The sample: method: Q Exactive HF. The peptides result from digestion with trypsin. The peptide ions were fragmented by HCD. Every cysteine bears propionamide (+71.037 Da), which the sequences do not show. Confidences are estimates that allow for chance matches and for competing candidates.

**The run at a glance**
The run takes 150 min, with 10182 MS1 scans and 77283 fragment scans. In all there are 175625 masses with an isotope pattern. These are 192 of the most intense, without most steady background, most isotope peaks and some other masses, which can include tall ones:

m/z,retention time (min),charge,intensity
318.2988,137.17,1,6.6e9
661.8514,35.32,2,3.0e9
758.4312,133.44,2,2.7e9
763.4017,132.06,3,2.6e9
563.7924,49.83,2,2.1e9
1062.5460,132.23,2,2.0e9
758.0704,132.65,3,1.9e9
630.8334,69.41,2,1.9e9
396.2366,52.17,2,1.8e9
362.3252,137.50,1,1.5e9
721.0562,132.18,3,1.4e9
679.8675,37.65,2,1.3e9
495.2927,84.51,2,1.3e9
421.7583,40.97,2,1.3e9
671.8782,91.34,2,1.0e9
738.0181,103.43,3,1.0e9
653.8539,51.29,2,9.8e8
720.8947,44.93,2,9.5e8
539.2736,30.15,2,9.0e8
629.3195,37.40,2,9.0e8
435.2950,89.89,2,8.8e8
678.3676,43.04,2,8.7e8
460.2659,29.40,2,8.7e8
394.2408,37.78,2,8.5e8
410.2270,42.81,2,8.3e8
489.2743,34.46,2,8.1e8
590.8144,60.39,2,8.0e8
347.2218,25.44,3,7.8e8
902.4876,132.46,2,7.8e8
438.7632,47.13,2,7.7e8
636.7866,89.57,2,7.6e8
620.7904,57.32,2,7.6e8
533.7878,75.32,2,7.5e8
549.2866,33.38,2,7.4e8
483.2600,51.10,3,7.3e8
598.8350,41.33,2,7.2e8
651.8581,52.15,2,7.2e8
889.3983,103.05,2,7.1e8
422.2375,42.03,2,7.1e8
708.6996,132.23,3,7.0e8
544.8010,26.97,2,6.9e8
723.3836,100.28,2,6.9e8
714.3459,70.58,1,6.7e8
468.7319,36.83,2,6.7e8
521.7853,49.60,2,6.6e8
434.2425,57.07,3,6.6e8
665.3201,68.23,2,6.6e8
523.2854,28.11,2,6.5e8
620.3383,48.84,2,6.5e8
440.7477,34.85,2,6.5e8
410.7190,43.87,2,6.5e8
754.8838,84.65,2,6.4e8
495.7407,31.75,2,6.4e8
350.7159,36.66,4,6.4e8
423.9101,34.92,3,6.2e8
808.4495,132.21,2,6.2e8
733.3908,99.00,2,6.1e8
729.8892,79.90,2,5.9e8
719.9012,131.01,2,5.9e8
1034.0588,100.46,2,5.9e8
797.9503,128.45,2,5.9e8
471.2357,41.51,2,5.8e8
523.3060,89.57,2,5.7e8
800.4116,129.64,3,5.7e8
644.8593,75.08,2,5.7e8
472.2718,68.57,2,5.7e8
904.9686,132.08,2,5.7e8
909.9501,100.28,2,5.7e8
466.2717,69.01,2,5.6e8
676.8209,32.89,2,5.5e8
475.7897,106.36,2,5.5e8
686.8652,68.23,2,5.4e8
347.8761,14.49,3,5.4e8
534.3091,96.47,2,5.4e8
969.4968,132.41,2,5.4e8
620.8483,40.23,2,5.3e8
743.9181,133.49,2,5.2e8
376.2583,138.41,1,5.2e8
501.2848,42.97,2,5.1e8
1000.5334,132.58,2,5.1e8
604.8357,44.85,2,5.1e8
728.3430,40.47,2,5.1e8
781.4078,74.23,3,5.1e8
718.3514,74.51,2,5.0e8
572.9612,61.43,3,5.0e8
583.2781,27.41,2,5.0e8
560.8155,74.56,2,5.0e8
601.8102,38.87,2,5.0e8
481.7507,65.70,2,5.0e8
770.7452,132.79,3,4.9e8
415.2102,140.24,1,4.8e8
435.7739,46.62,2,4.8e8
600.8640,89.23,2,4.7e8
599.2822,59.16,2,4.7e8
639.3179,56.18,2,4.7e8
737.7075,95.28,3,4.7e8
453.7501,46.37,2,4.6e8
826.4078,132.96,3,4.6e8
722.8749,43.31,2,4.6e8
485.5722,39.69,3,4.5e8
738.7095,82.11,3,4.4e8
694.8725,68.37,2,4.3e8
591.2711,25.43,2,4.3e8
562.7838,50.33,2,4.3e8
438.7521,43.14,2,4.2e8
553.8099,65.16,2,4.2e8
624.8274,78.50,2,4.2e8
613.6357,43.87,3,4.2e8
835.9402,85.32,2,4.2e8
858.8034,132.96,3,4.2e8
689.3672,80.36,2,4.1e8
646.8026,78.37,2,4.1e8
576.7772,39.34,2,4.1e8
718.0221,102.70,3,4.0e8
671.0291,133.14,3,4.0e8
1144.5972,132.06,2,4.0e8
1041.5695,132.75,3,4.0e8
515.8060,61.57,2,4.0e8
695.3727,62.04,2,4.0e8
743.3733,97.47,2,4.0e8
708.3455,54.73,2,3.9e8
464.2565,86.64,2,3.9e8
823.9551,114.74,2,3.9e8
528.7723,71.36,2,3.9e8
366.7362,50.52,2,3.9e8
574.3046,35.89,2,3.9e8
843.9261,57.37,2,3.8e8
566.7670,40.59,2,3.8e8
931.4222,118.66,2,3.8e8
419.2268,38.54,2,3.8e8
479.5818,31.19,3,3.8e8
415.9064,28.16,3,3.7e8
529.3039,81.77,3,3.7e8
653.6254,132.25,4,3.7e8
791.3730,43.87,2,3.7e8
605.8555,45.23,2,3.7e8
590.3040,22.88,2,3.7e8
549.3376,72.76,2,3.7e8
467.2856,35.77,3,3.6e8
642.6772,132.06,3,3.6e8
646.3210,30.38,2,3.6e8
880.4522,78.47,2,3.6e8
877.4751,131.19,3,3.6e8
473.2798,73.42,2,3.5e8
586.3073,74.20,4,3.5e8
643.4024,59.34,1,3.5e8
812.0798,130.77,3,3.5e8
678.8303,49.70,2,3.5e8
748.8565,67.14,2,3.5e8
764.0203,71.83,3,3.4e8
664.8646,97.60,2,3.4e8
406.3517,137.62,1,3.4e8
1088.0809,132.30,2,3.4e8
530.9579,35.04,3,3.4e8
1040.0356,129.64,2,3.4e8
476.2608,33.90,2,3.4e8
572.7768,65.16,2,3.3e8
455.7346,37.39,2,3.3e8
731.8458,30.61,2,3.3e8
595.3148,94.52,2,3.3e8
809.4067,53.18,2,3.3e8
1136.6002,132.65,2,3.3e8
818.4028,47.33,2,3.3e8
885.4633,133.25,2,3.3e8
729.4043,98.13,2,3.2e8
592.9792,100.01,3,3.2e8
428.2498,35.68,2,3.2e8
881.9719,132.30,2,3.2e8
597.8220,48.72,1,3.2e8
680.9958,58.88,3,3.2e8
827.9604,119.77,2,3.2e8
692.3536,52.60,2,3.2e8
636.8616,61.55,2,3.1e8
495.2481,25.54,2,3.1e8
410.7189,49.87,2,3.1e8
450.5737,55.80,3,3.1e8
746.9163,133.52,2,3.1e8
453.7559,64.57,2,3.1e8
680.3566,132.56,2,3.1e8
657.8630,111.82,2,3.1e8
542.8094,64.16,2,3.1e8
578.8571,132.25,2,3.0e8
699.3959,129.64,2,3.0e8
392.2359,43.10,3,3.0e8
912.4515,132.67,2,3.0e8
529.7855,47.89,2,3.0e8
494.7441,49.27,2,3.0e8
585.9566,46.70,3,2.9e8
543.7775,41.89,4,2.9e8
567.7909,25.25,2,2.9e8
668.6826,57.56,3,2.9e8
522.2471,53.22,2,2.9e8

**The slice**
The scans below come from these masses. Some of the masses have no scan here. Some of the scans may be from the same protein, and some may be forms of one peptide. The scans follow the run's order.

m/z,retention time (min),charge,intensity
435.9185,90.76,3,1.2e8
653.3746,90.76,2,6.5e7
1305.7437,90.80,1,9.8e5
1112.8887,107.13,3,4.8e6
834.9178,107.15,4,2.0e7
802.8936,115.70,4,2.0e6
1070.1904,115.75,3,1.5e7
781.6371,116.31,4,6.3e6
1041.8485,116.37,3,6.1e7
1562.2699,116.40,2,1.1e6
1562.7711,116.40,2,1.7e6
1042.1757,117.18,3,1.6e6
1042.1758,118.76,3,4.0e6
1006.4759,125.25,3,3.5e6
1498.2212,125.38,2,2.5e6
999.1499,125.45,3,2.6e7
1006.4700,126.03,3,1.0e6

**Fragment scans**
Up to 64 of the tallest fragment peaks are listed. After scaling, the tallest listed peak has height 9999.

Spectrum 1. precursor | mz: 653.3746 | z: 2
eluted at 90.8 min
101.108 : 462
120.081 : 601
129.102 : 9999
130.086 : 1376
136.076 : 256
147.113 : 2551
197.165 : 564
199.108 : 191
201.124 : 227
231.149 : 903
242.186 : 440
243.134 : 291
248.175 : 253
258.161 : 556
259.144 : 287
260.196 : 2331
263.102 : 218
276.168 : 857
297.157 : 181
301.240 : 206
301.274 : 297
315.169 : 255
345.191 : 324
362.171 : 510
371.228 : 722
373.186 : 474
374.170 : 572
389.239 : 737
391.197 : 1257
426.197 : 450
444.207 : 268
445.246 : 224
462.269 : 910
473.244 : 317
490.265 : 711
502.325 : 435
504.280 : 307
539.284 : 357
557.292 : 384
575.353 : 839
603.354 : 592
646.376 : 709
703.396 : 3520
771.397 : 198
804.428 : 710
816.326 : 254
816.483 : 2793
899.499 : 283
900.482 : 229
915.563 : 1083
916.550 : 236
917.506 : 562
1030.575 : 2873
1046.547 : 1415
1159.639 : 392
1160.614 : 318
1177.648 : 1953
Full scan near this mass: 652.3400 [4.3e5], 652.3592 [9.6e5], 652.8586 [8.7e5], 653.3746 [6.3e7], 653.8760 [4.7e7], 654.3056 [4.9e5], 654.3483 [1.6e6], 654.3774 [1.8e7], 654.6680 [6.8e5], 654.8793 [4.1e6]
Candidate peptides:
#1 KFDVLGGSIELK (prob. 99%)
Ions assigned:
y1 +K 147.113
y2 +L 260.196
y3 +E 389.239
y4 +I 502.325
y6 +GS 646.376
y7 +G 703.396
y8 +L 816.483
y10 +DV 1030.575
y11 +F 1177.648
b2 +KF 276.168
b3 +D 391.197
b4 +V 490.265
b5 +L 603.354
b8 +GGS 804.428
b9 +I 917.506
b10 +E 1046.547
b11 +L 1159.639
y1-H2O 129.102
y1-NH3 130.086
y2-H2O 242.186
y3-H2O 371.228
y11-NH3 1160.614
b2-H2O 258.161
b2-NH3 259.144
b3-H2O 373.186
b3-NH3 374.170
b4-NH3 473.244
b9-H2O 899.499
b9-NH3 900.482
a1 101.108
a2 248.175
a4 462.269
a5 575.353
internal SI 201.124
internal IE 243.134
internal FD 263.102
internal FDV 362.171
immonium F 120.081

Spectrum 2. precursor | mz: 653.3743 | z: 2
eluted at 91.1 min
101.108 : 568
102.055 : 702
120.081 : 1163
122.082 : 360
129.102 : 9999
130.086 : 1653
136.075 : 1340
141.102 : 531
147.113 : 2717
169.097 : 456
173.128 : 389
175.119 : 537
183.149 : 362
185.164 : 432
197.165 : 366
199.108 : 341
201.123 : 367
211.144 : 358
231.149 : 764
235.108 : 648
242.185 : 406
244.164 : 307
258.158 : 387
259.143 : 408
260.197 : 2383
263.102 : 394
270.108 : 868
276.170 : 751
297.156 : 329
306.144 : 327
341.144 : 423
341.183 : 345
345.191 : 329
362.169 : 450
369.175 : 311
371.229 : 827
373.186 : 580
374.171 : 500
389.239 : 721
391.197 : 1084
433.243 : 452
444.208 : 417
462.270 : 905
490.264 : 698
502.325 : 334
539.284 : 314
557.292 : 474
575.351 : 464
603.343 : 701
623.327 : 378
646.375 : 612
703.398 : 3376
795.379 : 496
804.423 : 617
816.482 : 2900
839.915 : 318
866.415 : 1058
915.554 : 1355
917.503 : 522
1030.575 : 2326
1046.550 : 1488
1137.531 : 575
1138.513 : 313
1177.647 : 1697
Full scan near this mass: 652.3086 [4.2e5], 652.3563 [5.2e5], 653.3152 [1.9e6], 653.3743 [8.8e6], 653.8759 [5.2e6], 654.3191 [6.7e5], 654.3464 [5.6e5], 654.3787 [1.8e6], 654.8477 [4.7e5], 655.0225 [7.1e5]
The same precursor as scan 1 and at about the same time. Recurring here: scan 1's y2, y3, y4, y6, y7, y8, y10 and y11.
Candidate peptides:
#1 KFDVLGGSIELK (prob. 99%)
Ions assigned:
y1 +K 147.113
y2 +L 260.197
y3 +E 389.239
y4 +I 502.325
y6 +GS 646.375
y7 +G 703.398
y8 +L 816.482
y9 +V 915.554
y10 +D 1030.575
y11 +F 1177.647
b2 +KF 276.170
b3 +D 391.197
b4 +V 490.264
b8 804.423
b9 +I 917.503
b10 +E 1046.550
y1-H2O 129.102
y1-NH3 130.086
y2-H2O 242.185
y3-H2O 371.229
b2-H2O 258.158
b2-NH3 259.143
b3-H2O 373.186
b3-NH3 374.171
a1 101.108
a4 462.270
internal SI-CO 173.128
internal SI 201.123
internal FD-CO 235.108
internal FD 263.102
internal FDV 362.169
immonium E 102.055
immonium F 120.081

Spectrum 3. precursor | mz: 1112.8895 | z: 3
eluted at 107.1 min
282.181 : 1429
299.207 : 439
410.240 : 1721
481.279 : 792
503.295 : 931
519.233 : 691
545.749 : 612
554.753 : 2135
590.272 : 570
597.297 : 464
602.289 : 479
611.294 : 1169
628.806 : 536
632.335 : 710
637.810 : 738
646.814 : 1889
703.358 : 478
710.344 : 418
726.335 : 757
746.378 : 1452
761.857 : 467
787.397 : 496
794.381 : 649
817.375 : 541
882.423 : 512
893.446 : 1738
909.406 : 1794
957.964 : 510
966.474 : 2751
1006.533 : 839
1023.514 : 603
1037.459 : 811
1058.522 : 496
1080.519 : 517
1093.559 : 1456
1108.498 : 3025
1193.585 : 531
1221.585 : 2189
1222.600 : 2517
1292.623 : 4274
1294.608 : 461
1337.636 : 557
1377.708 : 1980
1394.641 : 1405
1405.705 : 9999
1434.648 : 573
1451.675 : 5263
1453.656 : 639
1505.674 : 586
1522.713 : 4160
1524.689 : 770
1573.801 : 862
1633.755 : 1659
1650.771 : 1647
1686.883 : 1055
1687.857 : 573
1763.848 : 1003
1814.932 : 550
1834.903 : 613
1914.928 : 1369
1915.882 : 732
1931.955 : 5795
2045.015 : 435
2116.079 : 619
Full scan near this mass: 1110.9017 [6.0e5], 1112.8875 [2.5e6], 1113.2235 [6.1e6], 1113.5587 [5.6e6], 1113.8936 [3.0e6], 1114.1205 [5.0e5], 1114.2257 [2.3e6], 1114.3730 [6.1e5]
Candidate peptides:
#1 GRGTTTGYDQAIALPALQAGGDESLFNENNKK (prob. 99%)
Ions assigned:
y4 503.295
y5 +E 632.335
y6 +N 746.378
y7 +F 893.446
y8 +L 1006.533
y9 +S 1093.559
y10 +E 1222.600
y11 +D 1337.636
y12 +G 1394.641
y13 +G 1451.675
y13++ 726.335
y14 +A 1522.713
y14++ 761.857
y15 +Q 1650.771
y16 +L 1763.848
y16++ 882.423
y17 +A 1834.903
y18 +P 1931.955
y18++ 966.474
y19 +L 2045.015
y20 +A 2116.079
y20++ 1058.522
b8 794.381
b9 +D 909.406
b10 +Q 1037.459
b10++ 519.233
b11 +A 1108.498
b11++ 554.753
b12 +I 1221.585
b12++ 611.294
b13 +A 1292.623
b13++ 646.814
b14 +L 1405.705
b14++ 703.358
b16 +PA 1573.801
b16++ 787.397
b17 +L 1686.883
b18 +Q 1814.932
y13-NH3 1434.648
y14-NH3 1505.674
y15-NH3 1633.755
y15-NH3++ 817.375
y18-NH3 1914.928
y18-NH3++ 957.964
b11-H2O++ 545.749
b12-H2O++ 602.289
b13-H2O++ 637.810
a12 1193.585
a14 1377.708
internal ALP 282.181
internal PALQ 410.240
internal PALQA 481.279

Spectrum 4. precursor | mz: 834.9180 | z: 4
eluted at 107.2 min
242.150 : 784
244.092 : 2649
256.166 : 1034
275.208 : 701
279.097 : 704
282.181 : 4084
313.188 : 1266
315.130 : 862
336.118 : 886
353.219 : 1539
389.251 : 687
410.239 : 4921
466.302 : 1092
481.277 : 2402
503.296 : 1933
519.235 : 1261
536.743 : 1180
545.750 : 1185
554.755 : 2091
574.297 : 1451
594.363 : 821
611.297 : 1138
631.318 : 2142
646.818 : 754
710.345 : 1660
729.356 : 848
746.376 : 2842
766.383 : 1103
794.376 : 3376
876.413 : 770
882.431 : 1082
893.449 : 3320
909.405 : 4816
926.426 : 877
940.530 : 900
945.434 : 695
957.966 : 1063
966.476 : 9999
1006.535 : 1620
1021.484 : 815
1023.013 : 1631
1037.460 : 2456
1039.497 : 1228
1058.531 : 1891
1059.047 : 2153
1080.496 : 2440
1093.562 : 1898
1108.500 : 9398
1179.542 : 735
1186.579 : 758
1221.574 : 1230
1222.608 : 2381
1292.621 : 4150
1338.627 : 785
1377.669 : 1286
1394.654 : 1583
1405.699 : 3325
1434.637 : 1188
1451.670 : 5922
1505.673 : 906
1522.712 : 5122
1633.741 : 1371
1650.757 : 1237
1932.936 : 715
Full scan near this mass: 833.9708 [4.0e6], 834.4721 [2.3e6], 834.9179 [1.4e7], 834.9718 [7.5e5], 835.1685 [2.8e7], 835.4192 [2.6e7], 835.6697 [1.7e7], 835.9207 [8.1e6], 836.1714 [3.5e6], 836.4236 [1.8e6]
Same neutral mass as scan 3, at another charge and at about the same time. Shared peaks include scan 3's y10, y12, y13, y14, y15, y16++, y18++ and y20++.
Candidate peptides:
#1 GRGTTTGYDQAIALPALQAGGDESLFNENNKK (prob. 99%)
Ions assigned:
y2 +KK 275.208
y3 +N 389.251
y4 +N 503.296
y6 +NE 746.376
y7 +F 893.449
y8 +L 1006.535
y9 +S 1093.562
y10 +E 1222.608
y12 +GD 1394.654
y13 +G 1451.670
y14 +A 1522.712
y15 +Q 1650.757
y16++ +L 882.431
y18++ +PA 966.476
y19++ +L 1023.013
y20++ +A 1058.531
b6 574.297
b7 +G 631.318
b8 +Y 794.376
b9 +D 909.405
b10 +Q 1037.460
b10++ 519.235
b11 +A 1108.500
b11++ 554.755
b12 +I 1221.574
b12++ 611.297
b13 +A 1292.621
b13++ 646.818
b14 +L 1405.699
y6-NH3 729.356
y7-NH3 876.413
y13-NH3 1434.637
y14-NH3 1505.673
y15-NH3 1633.741
y18-NH3++ 957.966
b11-H2O++ 545.750
a8 766.383
internal LQ 242.150
internal DQ 244.092
internal AIA 256.166
internal YD 279.097
internal ALP 282.181
internal QAI 313.188
internal DQA 315.130
internal GYD 336.118
internal ALPA 353.219
internal PALQ 410.239
internal PALQA 481.277

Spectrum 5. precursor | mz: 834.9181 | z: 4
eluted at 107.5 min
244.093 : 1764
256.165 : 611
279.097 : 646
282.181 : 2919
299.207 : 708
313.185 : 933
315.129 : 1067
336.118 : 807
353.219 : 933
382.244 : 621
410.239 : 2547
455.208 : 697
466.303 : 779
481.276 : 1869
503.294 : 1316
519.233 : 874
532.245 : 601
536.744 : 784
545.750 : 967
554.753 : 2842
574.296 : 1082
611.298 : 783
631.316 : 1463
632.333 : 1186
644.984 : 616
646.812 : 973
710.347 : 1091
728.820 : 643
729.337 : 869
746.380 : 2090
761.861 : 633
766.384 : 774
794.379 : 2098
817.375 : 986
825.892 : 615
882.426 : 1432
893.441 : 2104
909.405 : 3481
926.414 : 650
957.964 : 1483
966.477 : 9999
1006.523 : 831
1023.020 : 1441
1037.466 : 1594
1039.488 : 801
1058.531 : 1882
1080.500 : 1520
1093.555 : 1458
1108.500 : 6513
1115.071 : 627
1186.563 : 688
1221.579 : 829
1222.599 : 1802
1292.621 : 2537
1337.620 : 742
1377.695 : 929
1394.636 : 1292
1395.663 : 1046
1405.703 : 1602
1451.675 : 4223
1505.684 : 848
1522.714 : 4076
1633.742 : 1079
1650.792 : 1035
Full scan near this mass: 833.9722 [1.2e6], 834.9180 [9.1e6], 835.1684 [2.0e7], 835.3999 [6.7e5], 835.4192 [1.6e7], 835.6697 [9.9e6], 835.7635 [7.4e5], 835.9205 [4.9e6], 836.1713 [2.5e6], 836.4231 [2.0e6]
The same precursor as scan 4 and at about the same time. The peaks in common include scan 4's y12, y13, y14, y15, y16++, y18++, y19++ and y20++.
Candidate peptides:
#1 GRGTTTGYDQAIALPALQAGGDESLFNENNKK (prob. 99%)
Ions assigned:
y4 503.294
y5 +E 632.333
y6 +N 746.380
y7 +F 893.441
y8 +L 1006.523
y9 +S 1093.555
y10 +E 1222.599
y11 +D 1337.620
y12 +G 1394.636
y13 +G 1451.675
y14 +A 1522.714
y14++ 761.861
y15 +Q 1650.792
y15++ 825.892
y16++ +L 882.426
y18++ +PA 966.477
y19++ +L 1023.020
y20++ +A 1058.531
y21++ +I 1115.071
b6 574.296
b7 +G 631.316
b8 +Y 794.379
b9 +D 909.405
b9++ 455.208
b10 +Q 1037.466
b10++ 519.233
b11 +A 1108.500
b11++ 554.753
b12 +I 1221.579
b12++ 611.298
b13 +A 1292.621
b13++ 646.812
b14 +L 1405.703
y14-NH3 1505.684
y15-NH3 1633.742
y15-NH3++ 817.375
y18-NH3++ 957.964
b11-H2O++ 545.750
a8 766.384
a11 1080.500
internal DQ 244.093
internal AIA 256.165
internal YD 279.097
internal ALP 282.181
internal QAI 313.185
internal DQA 315.129
internal GYD 336.118
internal ALPA 353.219
internal PALQ 410.239
internal PALQA 481.276

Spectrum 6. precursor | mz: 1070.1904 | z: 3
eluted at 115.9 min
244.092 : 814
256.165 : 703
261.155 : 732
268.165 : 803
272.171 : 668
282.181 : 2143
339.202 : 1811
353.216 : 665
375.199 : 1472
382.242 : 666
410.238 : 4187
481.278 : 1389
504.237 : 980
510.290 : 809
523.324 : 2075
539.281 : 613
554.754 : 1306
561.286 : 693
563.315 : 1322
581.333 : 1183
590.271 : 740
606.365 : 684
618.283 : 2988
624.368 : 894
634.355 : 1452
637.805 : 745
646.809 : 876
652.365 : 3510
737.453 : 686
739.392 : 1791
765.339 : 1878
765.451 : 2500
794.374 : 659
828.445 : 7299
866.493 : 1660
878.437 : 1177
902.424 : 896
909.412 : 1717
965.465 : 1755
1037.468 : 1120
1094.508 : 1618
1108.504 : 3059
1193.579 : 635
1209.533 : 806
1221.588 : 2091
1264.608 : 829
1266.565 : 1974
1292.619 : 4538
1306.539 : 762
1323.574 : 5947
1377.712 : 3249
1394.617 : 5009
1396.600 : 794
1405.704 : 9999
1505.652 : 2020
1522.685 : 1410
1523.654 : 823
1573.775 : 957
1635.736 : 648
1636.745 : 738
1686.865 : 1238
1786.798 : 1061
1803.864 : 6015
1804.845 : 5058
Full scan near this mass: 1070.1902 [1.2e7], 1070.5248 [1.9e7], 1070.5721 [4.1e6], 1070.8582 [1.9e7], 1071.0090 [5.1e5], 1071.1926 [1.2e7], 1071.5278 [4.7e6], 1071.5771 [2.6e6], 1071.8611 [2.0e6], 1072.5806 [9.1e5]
Relative to scan 4, this peptide measures about 128.09 Da lighter. The peaks in common include that scan's b9, b10, b11, b11++, b12, b13, b13++ and b14. Moved by the same mass: that scan's y3 to 261.155 (y2 here), y4 to 375.199 (y3 here), y6 to 618.283 (y5 here), y7 to 765.339 (y6 here), y8 to 878.437 (y7 here).
Candidate peptides:
#1 GRGTTTGYDQAIALPALQAGGDESLFNENNK (prob. 99%)
Ions assigned:
y2 +NK 261.155
y3 +N 375.199
y4 +E 504.237
y5 +N 618.283
y6 +F 765.339
y7 +L 878.437
y8 +S 965.465
y9 +E 1094.508
y10 +D 1209.533
y11 +G 1266.565
y12 +G 1323.574
y13 +A 1394.617
y14 +Q 1522.685
y15 +L 1635.736
y17 +PA 1803.864
y17++ 902.424
b8 794.374
b9 +D 909.412
b10 +Q 1037.468
b11 +A 1108.504
b11++ 554.754
b12 +I 1221.588
b13 +A 1292.619
b13++ 646.809
b14 +L 1405.704
b16 +PA 1573.775
b17 +L 1686.865
y12-NH3 1306.539
y14-NH3 1505.652
y17-NH3 1786.798
b13-H2O++ 637.805
a14 1377.712
internal DQ 244.092
internal AIA 256.165
internal ALP 282.181
internal ALPA 353.216
internal PALQ 410.238
internal PALQA 481.278
y15 iso1 1636.745

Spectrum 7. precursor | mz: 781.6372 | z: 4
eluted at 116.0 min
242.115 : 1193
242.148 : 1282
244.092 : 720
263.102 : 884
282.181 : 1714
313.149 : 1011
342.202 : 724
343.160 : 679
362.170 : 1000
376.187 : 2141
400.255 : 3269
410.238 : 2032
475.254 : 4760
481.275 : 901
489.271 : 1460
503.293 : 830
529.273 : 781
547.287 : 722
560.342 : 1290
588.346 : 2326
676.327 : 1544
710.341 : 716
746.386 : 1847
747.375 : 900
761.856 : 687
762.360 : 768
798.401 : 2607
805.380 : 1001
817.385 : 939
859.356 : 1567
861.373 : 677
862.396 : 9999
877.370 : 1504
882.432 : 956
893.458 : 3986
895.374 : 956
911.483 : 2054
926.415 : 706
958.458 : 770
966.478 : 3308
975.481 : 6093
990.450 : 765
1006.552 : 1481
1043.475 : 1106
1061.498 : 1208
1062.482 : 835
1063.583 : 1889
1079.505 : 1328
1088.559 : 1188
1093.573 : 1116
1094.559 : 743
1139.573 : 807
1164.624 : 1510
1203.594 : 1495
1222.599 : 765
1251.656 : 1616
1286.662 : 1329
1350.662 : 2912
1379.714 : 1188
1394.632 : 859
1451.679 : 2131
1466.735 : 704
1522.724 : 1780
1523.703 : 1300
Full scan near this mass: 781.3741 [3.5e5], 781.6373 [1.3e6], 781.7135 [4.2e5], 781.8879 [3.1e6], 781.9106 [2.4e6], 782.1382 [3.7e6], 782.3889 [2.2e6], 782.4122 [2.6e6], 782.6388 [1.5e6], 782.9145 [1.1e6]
Against scan 4, this peptide measures about 213.12 Da lighter. The peaks in common include that scan's y7, y9, y10, y12, y13, y14, y16++ and y18++. Moved by the same mass: scan 4's b11 to 895.374 (b9 here), b13 to 1079.505 (b11 here).
Candidate peptides:
#1 GTTTGYDQAIALPALQAGGDESLFNENNKK (prob. 90%)
Ions assigned:
y4 503.293
y6 +NE 746.386
y7 +F 893.458
y9 +SL 1093.573
y9++ 547.287
y10 +E 1222.599
y12 +GD 1394.632
y13 +G 1451.679
y14 +A 1522.724
y14++ 761.856
y16++ +LQ 882.432
y18++ +PA 966.478
b9 895.374
b11 +IA 1079.505
y15-NH3++ 817.385
b3-H2O 242.115
b4-H2O 343.160
b9-H2O 877.370
b10-H2O 990.450
b11-H2O 1061.498
b11-NH3 1062.482
internal ALP 282.181
internal PALQ 410.238
internal PALQA 481.275
y14++ iso1 762.360

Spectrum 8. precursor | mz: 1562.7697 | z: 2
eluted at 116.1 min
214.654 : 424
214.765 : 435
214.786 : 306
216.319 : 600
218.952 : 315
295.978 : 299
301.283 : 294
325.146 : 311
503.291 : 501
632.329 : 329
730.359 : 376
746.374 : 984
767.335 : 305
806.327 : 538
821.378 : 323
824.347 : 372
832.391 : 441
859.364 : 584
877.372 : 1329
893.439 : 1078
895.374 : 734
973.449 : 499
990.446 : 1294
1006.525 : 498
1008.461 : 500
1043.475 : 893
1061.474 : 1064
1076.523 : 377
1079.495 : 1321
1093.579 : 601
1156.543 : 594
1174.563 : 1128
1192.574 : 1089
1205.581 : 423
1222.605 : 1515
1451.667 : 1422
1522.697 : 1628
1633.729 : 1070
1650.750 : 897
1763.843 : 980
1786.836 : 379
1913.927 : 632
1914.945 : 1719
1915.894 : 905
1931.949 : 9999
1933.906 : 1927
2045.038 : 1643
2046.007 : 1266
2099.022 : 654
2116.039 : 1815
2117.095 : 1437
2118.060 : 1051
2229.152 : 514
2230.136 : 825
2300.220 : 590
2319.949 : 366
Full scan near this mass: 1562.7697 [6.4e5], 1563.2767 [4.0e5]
Candidate peptides:
#1 GTTTGYDQAIALPALQAGGDESLFNENNKK isolated at M+1 (prob. 99%)
Ions assigned:
y4 503.291
y5 +E 632.329
y6 +N 746.374
y7 +F 893.439
y8 +L 1006.525
y9 +S 1093.579
y10 +E 1222.605
y13 +GGD 1451.667
y14 +A 1522.697
y15 +Q 1650.750
y16 +L 1763.843
y18 +PA 1931.949
y19 +L 2045.038
y20 +A 2116.039
y21 +I 2229.152
y22 +A 2300.220
b8 824.347
b9 +A 895.374
b10 +I 1008.461
b11 +A 1079.495
b12 +L 1192.574
y9-NH3 1076.523
y10-NH3 1205.581
y15-NH3 1633.729
y18-H2O 1913.927
y18-NH3 1914.945
y20-NH3 2099.022
b8-H2O 806.327
b9-H2O 877.372
b10-H2O 990.446
b11-H2O 1061.474
b12-H2O 1174.563

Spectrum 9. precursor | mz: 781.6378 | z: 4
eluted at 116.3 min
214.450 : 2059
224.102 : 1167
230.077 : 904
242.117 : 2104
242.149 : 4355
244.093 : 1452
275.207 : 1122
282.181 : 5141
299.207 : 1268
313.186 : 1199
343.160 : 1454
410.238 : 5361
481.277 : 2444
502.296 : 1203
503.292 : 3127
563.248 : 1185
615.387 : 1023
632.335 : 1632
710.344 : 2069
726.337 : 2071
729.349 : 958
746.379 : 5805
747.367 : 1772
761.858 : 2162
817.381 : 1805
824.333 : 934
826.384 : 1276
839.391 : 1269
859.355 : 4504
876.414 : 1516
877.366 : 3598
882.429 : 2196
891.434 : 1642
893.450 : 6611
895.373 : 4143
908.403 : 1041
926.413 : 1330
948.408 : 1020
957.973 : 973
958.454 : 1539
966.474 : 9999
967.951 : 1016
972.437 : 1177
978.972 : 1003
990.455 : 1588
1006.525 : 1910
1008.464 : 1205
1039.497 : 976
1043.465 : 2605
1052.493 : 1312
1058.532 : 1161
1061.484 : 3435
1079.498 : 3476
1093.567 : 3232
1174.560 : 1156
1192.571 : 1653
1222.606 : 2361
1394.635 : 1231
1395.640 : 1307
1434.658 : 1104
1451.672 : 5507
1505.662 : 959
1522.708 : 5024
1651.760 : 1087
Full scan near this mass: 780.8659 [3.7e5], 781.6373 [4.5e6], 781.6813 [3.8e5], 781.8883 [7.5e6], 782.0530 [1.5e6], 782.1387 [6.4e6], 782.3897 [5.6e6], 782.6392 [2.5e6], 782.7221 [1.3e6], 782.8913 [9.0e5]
Same precursor as scan 7 and at about the same time. Shared peaks include scan 7's y9, y10, y12, y13, y14, y14++, y16++ and y18++.
Candidate peptides:
#1 GTTTGYDQAIALPALQAGGDESLFNENNKK (prob. 99%)
Ions assigned:
y2 +KK 275.207
y4 +NN 503.292
y5 +E 632.335
y6 +N 746.379
y7 +F 893.450
y8 +L 1006.525
y9 +S 1093.567
y10 +E 1222.606
y12 +GD 1394.635
y13 +G 1451.672
y13++ 726.337
y14 +A 1522.708
y14++ 761.858
y16++ +LQ 882.429
y18++ +PA 966.474
y20++ +AL 1058.532
b8 824.333
b9 +A 895.373
b10 +I 1008.464
b11 +A 1079.498
b12 +L 1192.571
y6-NH3 729.349
y7-NH3 876.414
y13-NH3 1434.658
y14-NH3 1505.662
y15-NH3++ 817.381
y18-NH3++ 957.973
b3-H2O 242.117
b4-H2O 343.160
b6-H2O 563.248
b9-H2O 877.366
b10-H2O 990.455
b11-H2O 1061.484
b12-H2O 1174.560
internal GGD 230.077
internal LQ 242.149
internal DQ 244.093
internal ALP 282.181
internal QAI 313.186
internal PALQ 410.238
internal PALQA 481.277
y12 iso1 1395.640

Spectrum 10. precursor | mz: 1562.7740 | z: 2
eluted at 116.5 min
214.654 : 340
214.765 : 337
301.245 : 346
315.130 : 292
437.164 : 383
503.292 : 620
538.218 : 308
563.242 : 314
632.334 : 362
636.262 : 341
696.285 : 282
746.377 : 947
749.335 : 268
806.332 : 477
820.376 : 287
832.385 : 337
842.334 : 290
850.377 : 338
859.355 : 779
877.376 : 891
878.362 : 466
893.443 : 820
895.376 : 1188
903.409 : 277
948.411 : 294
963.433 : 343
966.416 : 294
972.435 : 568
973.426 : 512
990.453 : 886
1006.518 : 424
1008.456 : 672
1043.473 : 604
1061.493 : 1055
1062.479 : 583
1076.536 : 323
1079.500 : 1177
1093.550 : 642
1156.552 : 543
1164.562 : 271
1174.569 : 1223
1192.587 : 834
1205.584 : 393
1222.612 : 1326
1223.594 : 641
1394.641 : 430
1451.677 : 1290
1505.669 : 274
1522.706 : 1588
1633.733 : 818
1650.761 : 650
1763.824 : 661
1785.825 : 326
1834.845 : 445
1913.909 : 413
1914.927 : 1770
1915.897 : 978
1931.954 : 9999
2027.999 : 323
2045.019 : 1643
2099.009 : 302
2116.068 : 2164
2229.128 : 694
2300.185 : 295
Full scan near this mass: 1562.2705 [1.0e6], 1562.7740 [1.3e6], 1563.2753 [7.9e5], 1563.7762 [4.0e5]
Candidate peptides:
#1 GTTTGYDQAIALPALQAGGDESLFNENNKK isolated at M+1 (prob. 99%)
Ions assigned:
y4 503.292
y5 +E 632.334
y6 +N 746.377
y7 +F 893.443
y8 +L 1006.518
y9 +S 1093.550
y10 +E 1222.612
y12 +GD 1394.641
y13 +G 1451.677
y14 +A 1522.706
y15 +Q 1650.761
y16 +L 1763.824
y18 +PA 1931.954
y19 +L 2045.019
y20 +A 2116.068
y21 +I 2229.128
y22 +A 2300.185
b7 696.285
b9 +QA 895.376
b10 +I 1008.456
b11 +A 1079.500
b12 +L 1192.587
y9-NH3 1076.536
y10-NH3 1205.584
y14-NH3 1505.669
y15-NH3 1633.733
y18-H2O 1913.909
y18-NH3 1914.927
y19-NH3 2027.999
y20-NH3 2099.009
b6-H2O 563.242
b8-H2O 806.332
b9-H2O 877.376
b9-NH3 878.362
b10-H2O 990.453
b11-H2O 1061.493
b11-NH3 1062.479
b12-H2O 1174.569
internal DQA 315.130
internal TGYD 437.164

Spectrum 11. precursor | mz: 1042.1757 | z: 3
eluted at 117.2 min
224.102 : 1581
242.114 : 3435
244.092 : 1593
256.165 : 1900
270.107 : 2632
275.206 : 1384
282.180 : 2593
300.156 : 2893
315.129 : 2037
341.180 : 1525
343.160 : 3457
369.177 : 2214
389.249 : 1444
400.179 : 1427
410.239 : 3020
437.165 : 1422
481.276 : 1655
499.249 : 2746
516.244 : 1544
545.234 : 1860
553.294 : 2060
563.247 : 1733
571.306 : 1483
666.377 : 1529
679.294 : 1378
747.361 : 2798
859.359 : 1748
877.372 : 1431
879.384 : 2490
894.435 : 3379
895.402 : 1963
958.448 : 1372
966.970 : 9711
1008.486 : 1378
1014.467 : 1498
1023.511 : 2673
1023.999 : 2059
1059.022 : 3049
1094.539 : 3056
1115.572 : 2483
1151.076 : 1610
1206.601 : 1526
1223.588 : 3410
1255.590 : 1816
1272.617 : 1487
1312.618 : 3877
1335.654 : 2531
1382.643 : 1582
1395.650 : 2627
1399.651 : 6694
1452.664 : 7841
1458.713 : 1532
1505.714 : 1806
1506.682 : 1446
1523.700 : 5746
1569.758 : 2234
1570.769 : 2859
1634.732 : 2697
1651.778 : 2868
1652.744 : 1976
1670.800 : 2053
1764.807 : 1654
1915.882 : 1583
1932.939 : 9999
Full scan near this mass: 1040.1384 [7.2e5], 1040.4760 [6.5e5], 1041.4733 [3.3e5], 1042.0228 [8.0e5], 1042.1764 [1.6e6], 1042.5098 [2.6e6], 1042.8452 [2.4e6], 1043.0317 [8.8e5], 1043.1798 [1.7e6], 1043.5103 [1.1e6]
Relative to scan 9, this peptide measures about 0.98 Da heavier. Recurring here: scan 9's y2. Moved by the same mass: scan 9's y6 to 747.361, y7 to 894.435, y9 to 1094.539, y10 to 1223.588, y13 to 1452.664.
Candidate peptides:
#1 GTTTGYDQAIALPALQAGGDESLFNEN[Deamidated]NKK (prob. 65%)
#2 GTTTGYDQAIALPALQAGGDESLFN[Deamidated]ENNKK (prob. 25%)
#3 GTTTGYDQAIALPALQAGGDESLFNENN[Deamidated]KK (prob. 5%)
Localization is not certain.
Ions assigned under the best match:
y2 +KK 275.206
y3 +N 389.249
y6 +NEN[Deamidated] 747.361
y7 +F 894.435
y9 +SL 1094.539
y10 +E 1223.588
y12 +GD 1395.650
y13 +G 1452.664
y14 +A 1523.700
y15 +Q 1651.778
y16 +L 1764.807
y18 +PA 1932.939
y18++ 966.970
y19++ +L 1023.511
y20++ +A 1059.022
y21++ +I 1115.572
y22++ +A 1151.076
y24++ +DQ 1272.617
y14-H2O 1505.714
y14-NH3 1506.682
y15-NH3 1634.732
y18-NH3 1915.882
y18-NH3++ 958.448
y23-NH3++ 1206.601
b3-H2O 242.114
b4-H2O 343.160
b5-H2O 400.179
b6-H2O 563.247
b9-H2O 877.372
internal DQ 244.092
internal AIA 256.165
internal ALP 282.180
internal DQA 315.129
internal PALQ 410.239
internal TGYD 437.165
internal PALQA 481.276

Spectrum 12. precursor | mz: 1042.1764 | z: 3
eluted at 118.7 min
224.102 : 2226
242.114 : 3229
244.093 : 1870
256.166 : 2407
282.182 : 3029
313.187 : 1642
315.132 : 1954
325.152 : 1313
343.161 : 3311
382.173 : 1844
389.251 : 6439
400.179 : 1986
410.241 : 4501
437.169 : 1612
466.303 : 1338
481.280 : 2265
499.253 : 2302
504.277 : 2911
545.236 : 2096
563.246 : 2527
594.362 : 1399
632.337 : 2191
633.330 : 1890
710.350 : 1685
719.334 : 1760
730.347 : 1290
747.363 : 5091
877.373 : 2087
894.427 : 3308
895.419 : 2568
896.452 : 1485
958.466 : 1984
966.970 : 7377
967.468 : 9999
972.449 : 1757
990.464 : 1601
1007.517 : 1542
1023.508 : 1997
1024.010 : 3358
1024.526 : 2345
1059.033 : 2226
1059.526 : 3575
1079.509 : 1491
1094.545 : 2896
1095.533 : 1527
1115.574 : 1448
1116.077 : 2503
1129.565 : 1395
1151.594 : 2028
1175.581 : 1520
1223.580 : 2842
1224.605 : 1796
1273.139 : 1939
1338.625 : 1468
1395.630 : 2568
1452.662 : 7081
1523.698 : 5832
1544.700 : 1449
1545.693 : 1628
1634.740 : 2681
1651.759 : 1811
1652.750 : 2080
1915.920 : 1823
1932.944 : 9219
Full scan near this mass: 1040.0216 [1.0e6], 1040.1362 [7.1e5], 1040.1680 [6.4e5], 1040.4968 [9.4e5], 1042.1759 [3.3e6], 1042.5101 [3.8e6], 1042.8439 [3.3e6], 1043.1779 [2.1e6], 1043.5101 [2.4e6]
Relative to scan 9, this peptide measures about 0.99 Da heavier. The peaks in common include scan 9's b11. Moved by the same mass: scan 9's y4 to 504.277, y5 to 633.330, y6 to 747.363, y7 to 894.427, y8 to 1007.517.
Candidate peptides:
#1 GTTTGYDQAIALPALQAGGDESLFNEN[Deamidated]NKK (prob. 90%)
Ions assigned:
y3 +NKK 389.251
y4 +N[Deamidated] 504.277
y5 +E 633.330
y6 +N 747.363
y7 +F 894.427
y8 +L 1007.517
y9 +S 1094.545
y10 +E 1223.580
y11 +D 1338.625
y12 +G 1395.630
y13 +G 1452.662
y14 +A 1523.698
y15 +Q 1651.759
y18 +PAL 1932.944
y18++ 966.970
y19++ +L 1023.508
y20++ +A 1059.033
y21++ +I 1115.574
b11 1079.509
y6-NH3 730.347
y15-NH3 1634.740
y18-NH3 1915.920
y18-NH3++ 958.466
b3-H2O 242.114
b4-H2O 343.161
b5-H2O 400.179
b6-H2O 563.246
b9-H2O 877.373
b10-H2O 990.464
b12-NH3 1175.581
internal DQ 244.093
internal AIA 256.166
internal ALP 282.182
internal QAI 313.187
internal DQA 315.132
internal PALQ 410.241
internal TGYD 437.169
internal PALQA 481.280
y18++ iso1 967.468
y19++ iso1 1024.010
y21++ iso1 1116.077
y15 iso1 1652.750

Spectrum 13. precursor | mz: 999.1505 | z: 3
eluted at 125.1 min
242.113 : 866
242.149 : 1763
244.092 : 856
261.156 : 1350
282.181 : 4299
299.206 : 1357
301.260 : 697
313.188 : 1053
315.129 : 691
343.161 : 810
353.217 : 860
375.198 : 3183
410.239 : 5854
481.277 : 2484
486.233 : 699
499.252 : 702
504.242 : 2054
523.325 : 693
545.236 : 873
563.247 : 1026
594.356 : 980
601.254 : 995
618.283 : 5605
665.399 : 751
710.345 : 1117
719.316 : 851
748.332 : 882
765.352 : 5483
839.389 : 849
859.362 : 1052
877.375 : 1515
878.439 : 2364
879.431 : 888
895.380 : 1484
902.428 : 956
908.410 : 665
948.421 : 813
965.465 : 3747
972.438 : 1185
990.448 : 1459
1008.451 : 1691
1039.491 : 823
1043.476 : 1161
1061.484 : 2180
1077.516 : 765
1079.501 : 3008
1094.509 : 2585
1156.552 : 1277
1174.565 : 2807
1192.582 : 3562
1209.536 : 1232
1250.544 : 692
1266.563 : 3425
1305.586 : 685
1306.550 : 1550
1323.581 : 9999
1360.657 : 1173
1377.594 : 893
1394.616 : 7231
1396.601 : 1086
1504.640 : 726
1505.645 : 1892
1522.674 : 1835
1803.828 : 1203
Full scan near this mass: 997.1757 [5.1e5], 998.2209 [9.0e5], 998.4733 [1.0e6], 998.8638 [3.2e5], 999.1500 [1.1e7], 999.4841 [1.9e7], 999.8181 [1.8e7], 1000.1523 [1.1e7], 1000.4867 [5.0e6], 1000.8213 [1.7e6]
Relative to scan 7, the neutral mass is about 128.09 Da lighter. The peaks in common include scan 7's b9 and b11. Moved by the same mass: that scan's y4 to 375.198 (y3 here), y6 to 618.283 (y5 here), y7 to 765.352 (y6 here), y9 to 965.465 (y8 here), y10 to 1094.509 (y9 here).
Candidate peptides:
#1 GTTTGYDQAIALPALQAGGDESLFNENNK (prob. 99%)
Ions assigned:
y2 +NK 261.156
y3 +N 375.198
y4 +E 504.242
y5 +N 618.283
y6 +F 765.352
y7 +L 878.439
y8 +S 965.465
y9 +E 1094.509
y10 +D 1209.536
y11 +G 1266.563
y12 +G 1323.581
y13 +A 1394.616
y14 +Q 1522.674
y17 +PAL 1803.828
y17++ 902.428
b9 895.380
b10 +I 1008.451
b11 +A 1079.501
b12 +L 1192.582
b14 +PA 1360.657
y4-H2O 486.233
y5-NH3 601.254
y6-NH3 748.332
y12-NH3 1306.550
y13-NH3 1377.594
y14-NH3 1505.645
b3-H2O 242.113
b4-H2O 343.161
b6-H2O 563.247
b9-H2O 877.375
b10-H2O 990.448
b11-H2O 1061.484
b12-H2O 1174.565
internal LQ 242.149
internal DQ 244.092
internal ALP 282.181
internal QAI 313.188
internal DQA 315.129
internal ALPA 353.217
internal PALQ 410.239
internal PALQA 481.277

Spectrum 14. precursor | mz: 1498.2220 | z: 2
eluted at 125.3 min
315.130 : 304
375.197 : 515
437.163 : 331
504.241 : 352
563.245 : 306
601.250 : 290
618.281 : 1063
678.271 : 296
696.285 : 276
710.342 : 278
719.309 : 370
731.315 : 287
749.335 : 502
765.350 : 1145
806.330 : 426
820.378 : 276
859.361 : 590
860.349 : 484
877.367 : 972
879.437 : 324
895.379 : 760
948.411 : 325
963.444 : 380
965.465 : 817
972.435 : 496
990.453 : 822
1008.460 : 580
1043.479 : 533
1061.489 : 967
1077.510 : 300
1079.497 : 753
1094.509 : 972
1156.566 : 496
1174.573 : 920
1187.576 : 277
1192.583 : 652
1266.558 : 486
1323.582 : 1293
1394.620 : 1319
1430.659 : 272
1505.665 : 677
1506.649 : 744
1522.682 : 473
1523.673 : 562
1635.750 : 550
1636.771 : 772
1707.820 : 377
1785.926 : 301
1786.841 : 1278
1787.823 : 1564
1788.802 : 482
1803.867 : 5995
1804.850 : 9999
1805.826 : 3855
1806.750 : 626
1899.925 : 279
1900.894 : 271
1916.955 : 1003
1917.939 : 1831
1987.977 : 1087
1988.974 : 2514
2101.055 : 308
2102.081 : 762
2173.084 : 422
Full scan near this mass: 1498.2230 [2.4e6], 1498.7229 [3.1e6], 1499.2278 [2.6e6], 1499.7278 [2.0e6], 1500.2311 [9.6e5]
Same neutral mass as scan 13, in a different charge state and at about the same time. The peaks in common include that scan's y6, y8, y9, y11, y12, y13, y14 and y17.
Candidate peptides:
#1 GTTTGYDQAIALPALQAGGDESLFNENNK (prob. 99%)
Ions assigned:
y3 +NNK 375.197
y4 +E 504.241
y5 +N 618.281
y6 +F 765.350
y8 +SL 965.465
y9 +E 1094.509
y11 +GD 1266.558
y12 +G 1323.582
y13 +A 1394.620
y14 +Q 1522.682
y15 +L 1635.750
y17 +PA 1803.867
y18 +L 1916.955
y19 +A 1987.977
y20 +I 2101.055
b7 696.285
b9 +QA 895.379
b10 +I 1008.460
b11 +A 1079.497
b12 +L 1192.583
y5-NH3 601.250
y14-NH3 1505.665
y17-NH3 1786.841
y18-NH3 1899.925
b6-H2O 563.245
b7-H2O 678.271
b8-H2O 806.330
b9-H2O 877.367
b10-H2O 990.453
b11-H2O 1061.489
b12-H2O 1174.573
internal DQA 315.130
internal TGYD 437.163
y14 iso1 1523.673
y19 iso1 1988.974

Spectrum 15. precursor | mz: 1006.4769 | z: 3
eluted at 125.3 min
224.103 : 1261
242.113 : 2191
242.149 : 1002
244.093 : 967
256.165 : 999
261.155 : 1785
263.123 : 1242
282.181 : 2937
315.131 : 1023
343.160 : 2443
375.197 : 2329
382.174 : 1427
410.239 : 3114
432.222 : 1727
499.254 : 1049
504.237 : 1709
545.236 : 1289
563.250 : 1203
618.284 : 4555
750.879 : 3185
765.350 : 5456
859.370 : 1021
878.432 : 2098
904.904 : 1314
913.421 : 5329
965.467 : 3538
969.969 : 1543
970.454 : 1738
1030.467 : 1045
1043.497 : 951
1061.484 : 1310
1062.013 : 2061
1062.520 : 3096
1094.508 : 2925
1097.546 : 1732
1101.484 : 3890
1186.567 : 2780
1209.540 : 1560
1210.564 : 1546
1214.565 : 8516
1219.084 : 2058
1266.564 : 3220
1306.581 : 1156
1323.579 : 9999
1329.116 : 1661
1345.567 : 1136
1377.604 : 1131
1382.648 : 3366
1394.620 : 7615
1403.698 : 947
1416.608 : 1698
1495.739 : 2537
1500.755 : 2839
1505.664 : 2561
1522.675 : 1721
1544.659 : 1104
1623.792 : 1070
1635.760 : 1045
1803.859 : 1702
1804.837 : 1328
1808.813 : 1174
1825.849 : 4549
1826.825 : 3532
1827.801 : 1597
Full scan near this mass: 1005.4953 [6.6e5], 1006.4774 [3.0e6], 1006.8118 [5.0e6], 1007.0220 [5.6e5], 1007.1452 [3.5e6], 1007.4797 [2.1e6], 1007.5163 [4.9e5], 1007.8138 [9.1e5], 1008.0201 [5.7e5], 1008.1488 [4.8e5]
Candidate peptides: no peptide assigned

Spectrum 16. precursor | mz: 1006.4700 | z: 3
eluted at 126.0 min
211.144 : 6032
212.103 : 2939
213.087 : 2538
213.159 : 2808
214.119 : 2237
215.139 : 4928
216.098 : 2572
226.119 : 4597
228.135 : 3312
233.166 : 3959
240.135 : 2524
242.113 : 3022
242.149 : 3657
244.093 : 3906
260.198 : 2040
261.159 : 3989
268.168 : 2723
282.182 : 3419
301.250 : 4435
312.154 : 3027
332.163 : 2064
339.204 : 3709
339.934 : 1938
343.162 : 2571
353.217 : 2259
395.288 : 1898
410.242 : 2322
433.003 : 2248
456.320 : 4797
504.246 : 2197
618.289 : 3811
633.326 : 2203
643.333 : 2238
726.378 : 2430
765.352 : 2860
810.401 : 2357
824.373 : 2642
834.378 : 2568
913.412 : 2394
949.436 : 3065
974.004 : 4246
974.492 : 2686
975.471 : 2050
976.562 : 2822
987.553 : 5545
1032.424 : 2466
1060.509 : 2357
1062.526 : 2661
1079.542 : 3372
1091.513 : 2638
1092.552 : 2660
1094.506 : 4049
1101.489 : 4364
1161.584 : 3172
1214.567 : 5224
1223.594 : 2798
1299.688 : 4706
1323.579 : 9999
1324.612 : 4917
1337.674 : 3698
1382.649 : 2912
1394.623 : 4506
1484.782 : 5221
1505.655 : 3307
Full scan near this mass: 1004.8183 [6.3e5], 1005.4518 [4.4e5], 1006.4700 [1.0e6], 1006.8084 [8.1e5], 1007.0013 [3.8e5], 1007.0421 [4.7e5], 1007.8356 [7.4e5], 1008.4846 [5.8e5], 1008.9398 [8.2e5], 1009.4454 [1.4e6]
Candidate peptides:
#1 GTTTGYDQAIALPALQAGGDESLFNENNK and a sodium ion in place of a proton (+21.982 Da), position not fixed by the fragments (prob. 40%)
#2 none of these (prob. 60%)
Ions assigned:
y2 +NK 261.159
y4 +EN 504.246
y5 +N 618.289
y6 +F 765.352
y9 +ESL 1094.506
y12 +GGD 1323.579
y13 +A 1394.623
b11 1101.489
b12 +L 1214.567
b14 +PA 1382.649
y14-NH3 1505.655
b3-H2O 242.113
b4-H2O 343.162
internal ALP 282.182
internal ALPA 353.217
internal PALQ 410.242

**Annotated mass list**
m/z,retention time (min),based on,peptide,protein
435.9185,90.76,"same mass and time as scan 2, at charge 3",KFDVLGGSIELK,Uncharacterized protein (A0A7S0EMT2)
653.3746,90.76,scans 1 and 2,KFDVLGGSIELK,Uncharacterized protein (A0A7S0EMT2)
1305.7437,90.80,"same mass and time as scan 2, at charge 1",KFDVLGGSIELK,Uncharacterized protein (A0A7S0EMT2)
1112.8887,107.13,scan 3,GRGTTTGYDQAIALPALQAGGDESLFNENNKK,Uncharacterized protein (A0A7S0EMT2)
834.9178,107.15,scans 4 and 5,GRGTTTGYDQAIALPALQAGGDESLFNENNKK,Uncharacterized protein (A0A7S0EMT2)
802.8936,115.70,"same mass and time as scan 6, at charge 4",GRGTTTGYDQAIALPALQAGGDESLFNENNK,Uncharacterized protein (A0A7S0EMT2)
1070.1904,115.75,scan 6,GRGTTTGYDQAIALPALQAGGDESLFNENNK,Uncharacterized protein (A0A7S0EMT2)
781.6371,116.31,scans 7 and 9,GTTTGYDQAIALPALQAGGDESLFNENNKK,Uncharacterized protein (A0A7S0EMT2)
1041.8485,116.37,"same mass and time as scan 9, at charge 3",GTTTGYDQAIALPALQAGGDESLFNENNKK,Uncharacterized protein (A0A7S0EMT2)
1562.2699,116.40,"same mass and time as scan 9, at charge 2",GTTTGYDQAIALPALQAGGDESLFNENNKK,Uncharacterized protein (A0A7S0EMT2)
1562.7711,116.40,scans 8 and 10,GTTTGYDQAIALPALQAGGDESLFNENNKK isolated at M+1,Uncharacterized protein (A0A7S0EMT2)
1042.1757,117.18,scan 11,GTTTGYDQAIALPALQAGGDESLFNEN[Deamidated]NKK (site uncertain),Uncharacterized protein (A0A7S0EMT2)
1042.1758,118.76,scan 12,GTTTGYDQAIALPALQAGGDESLFNEN[Deamidated]NKK,Uncharacterized protein (A0A7S0EMT2)
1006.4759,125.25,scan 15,not assigned,-
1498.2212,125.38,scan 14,GTTTGYDQAIALPALQAGGDESLFNENNK,Uncharacterized protein (A0A7S0EMT2)
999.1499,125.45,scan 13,GTTTGYDQAIALPALQAGGDESLFNENNK,Uncharacterized protein (A0A7S0EMT2)
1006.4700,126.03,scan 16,"GTTTGYDQAIALPALQAGGDESLFNENNK plus a sodium ion in place of a proton (+21.982 Da), site not determined (only a guess)","Uncharacterized protein (A0A7S0EMT2), if the peptide is right"

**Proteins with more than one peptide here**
- Scans 1, 2, 3, 4, 5, 6, 7, 8, 9, 10, 11, 12, 13 and 14: 5 peptides of Uncharacterized protein (PANT1444_LOCUS10839, A0A7S0EMT2, Phaeocystis antarctica). These scans cover residues 238-280 of its 324 residues. Scan 16 may belong here too.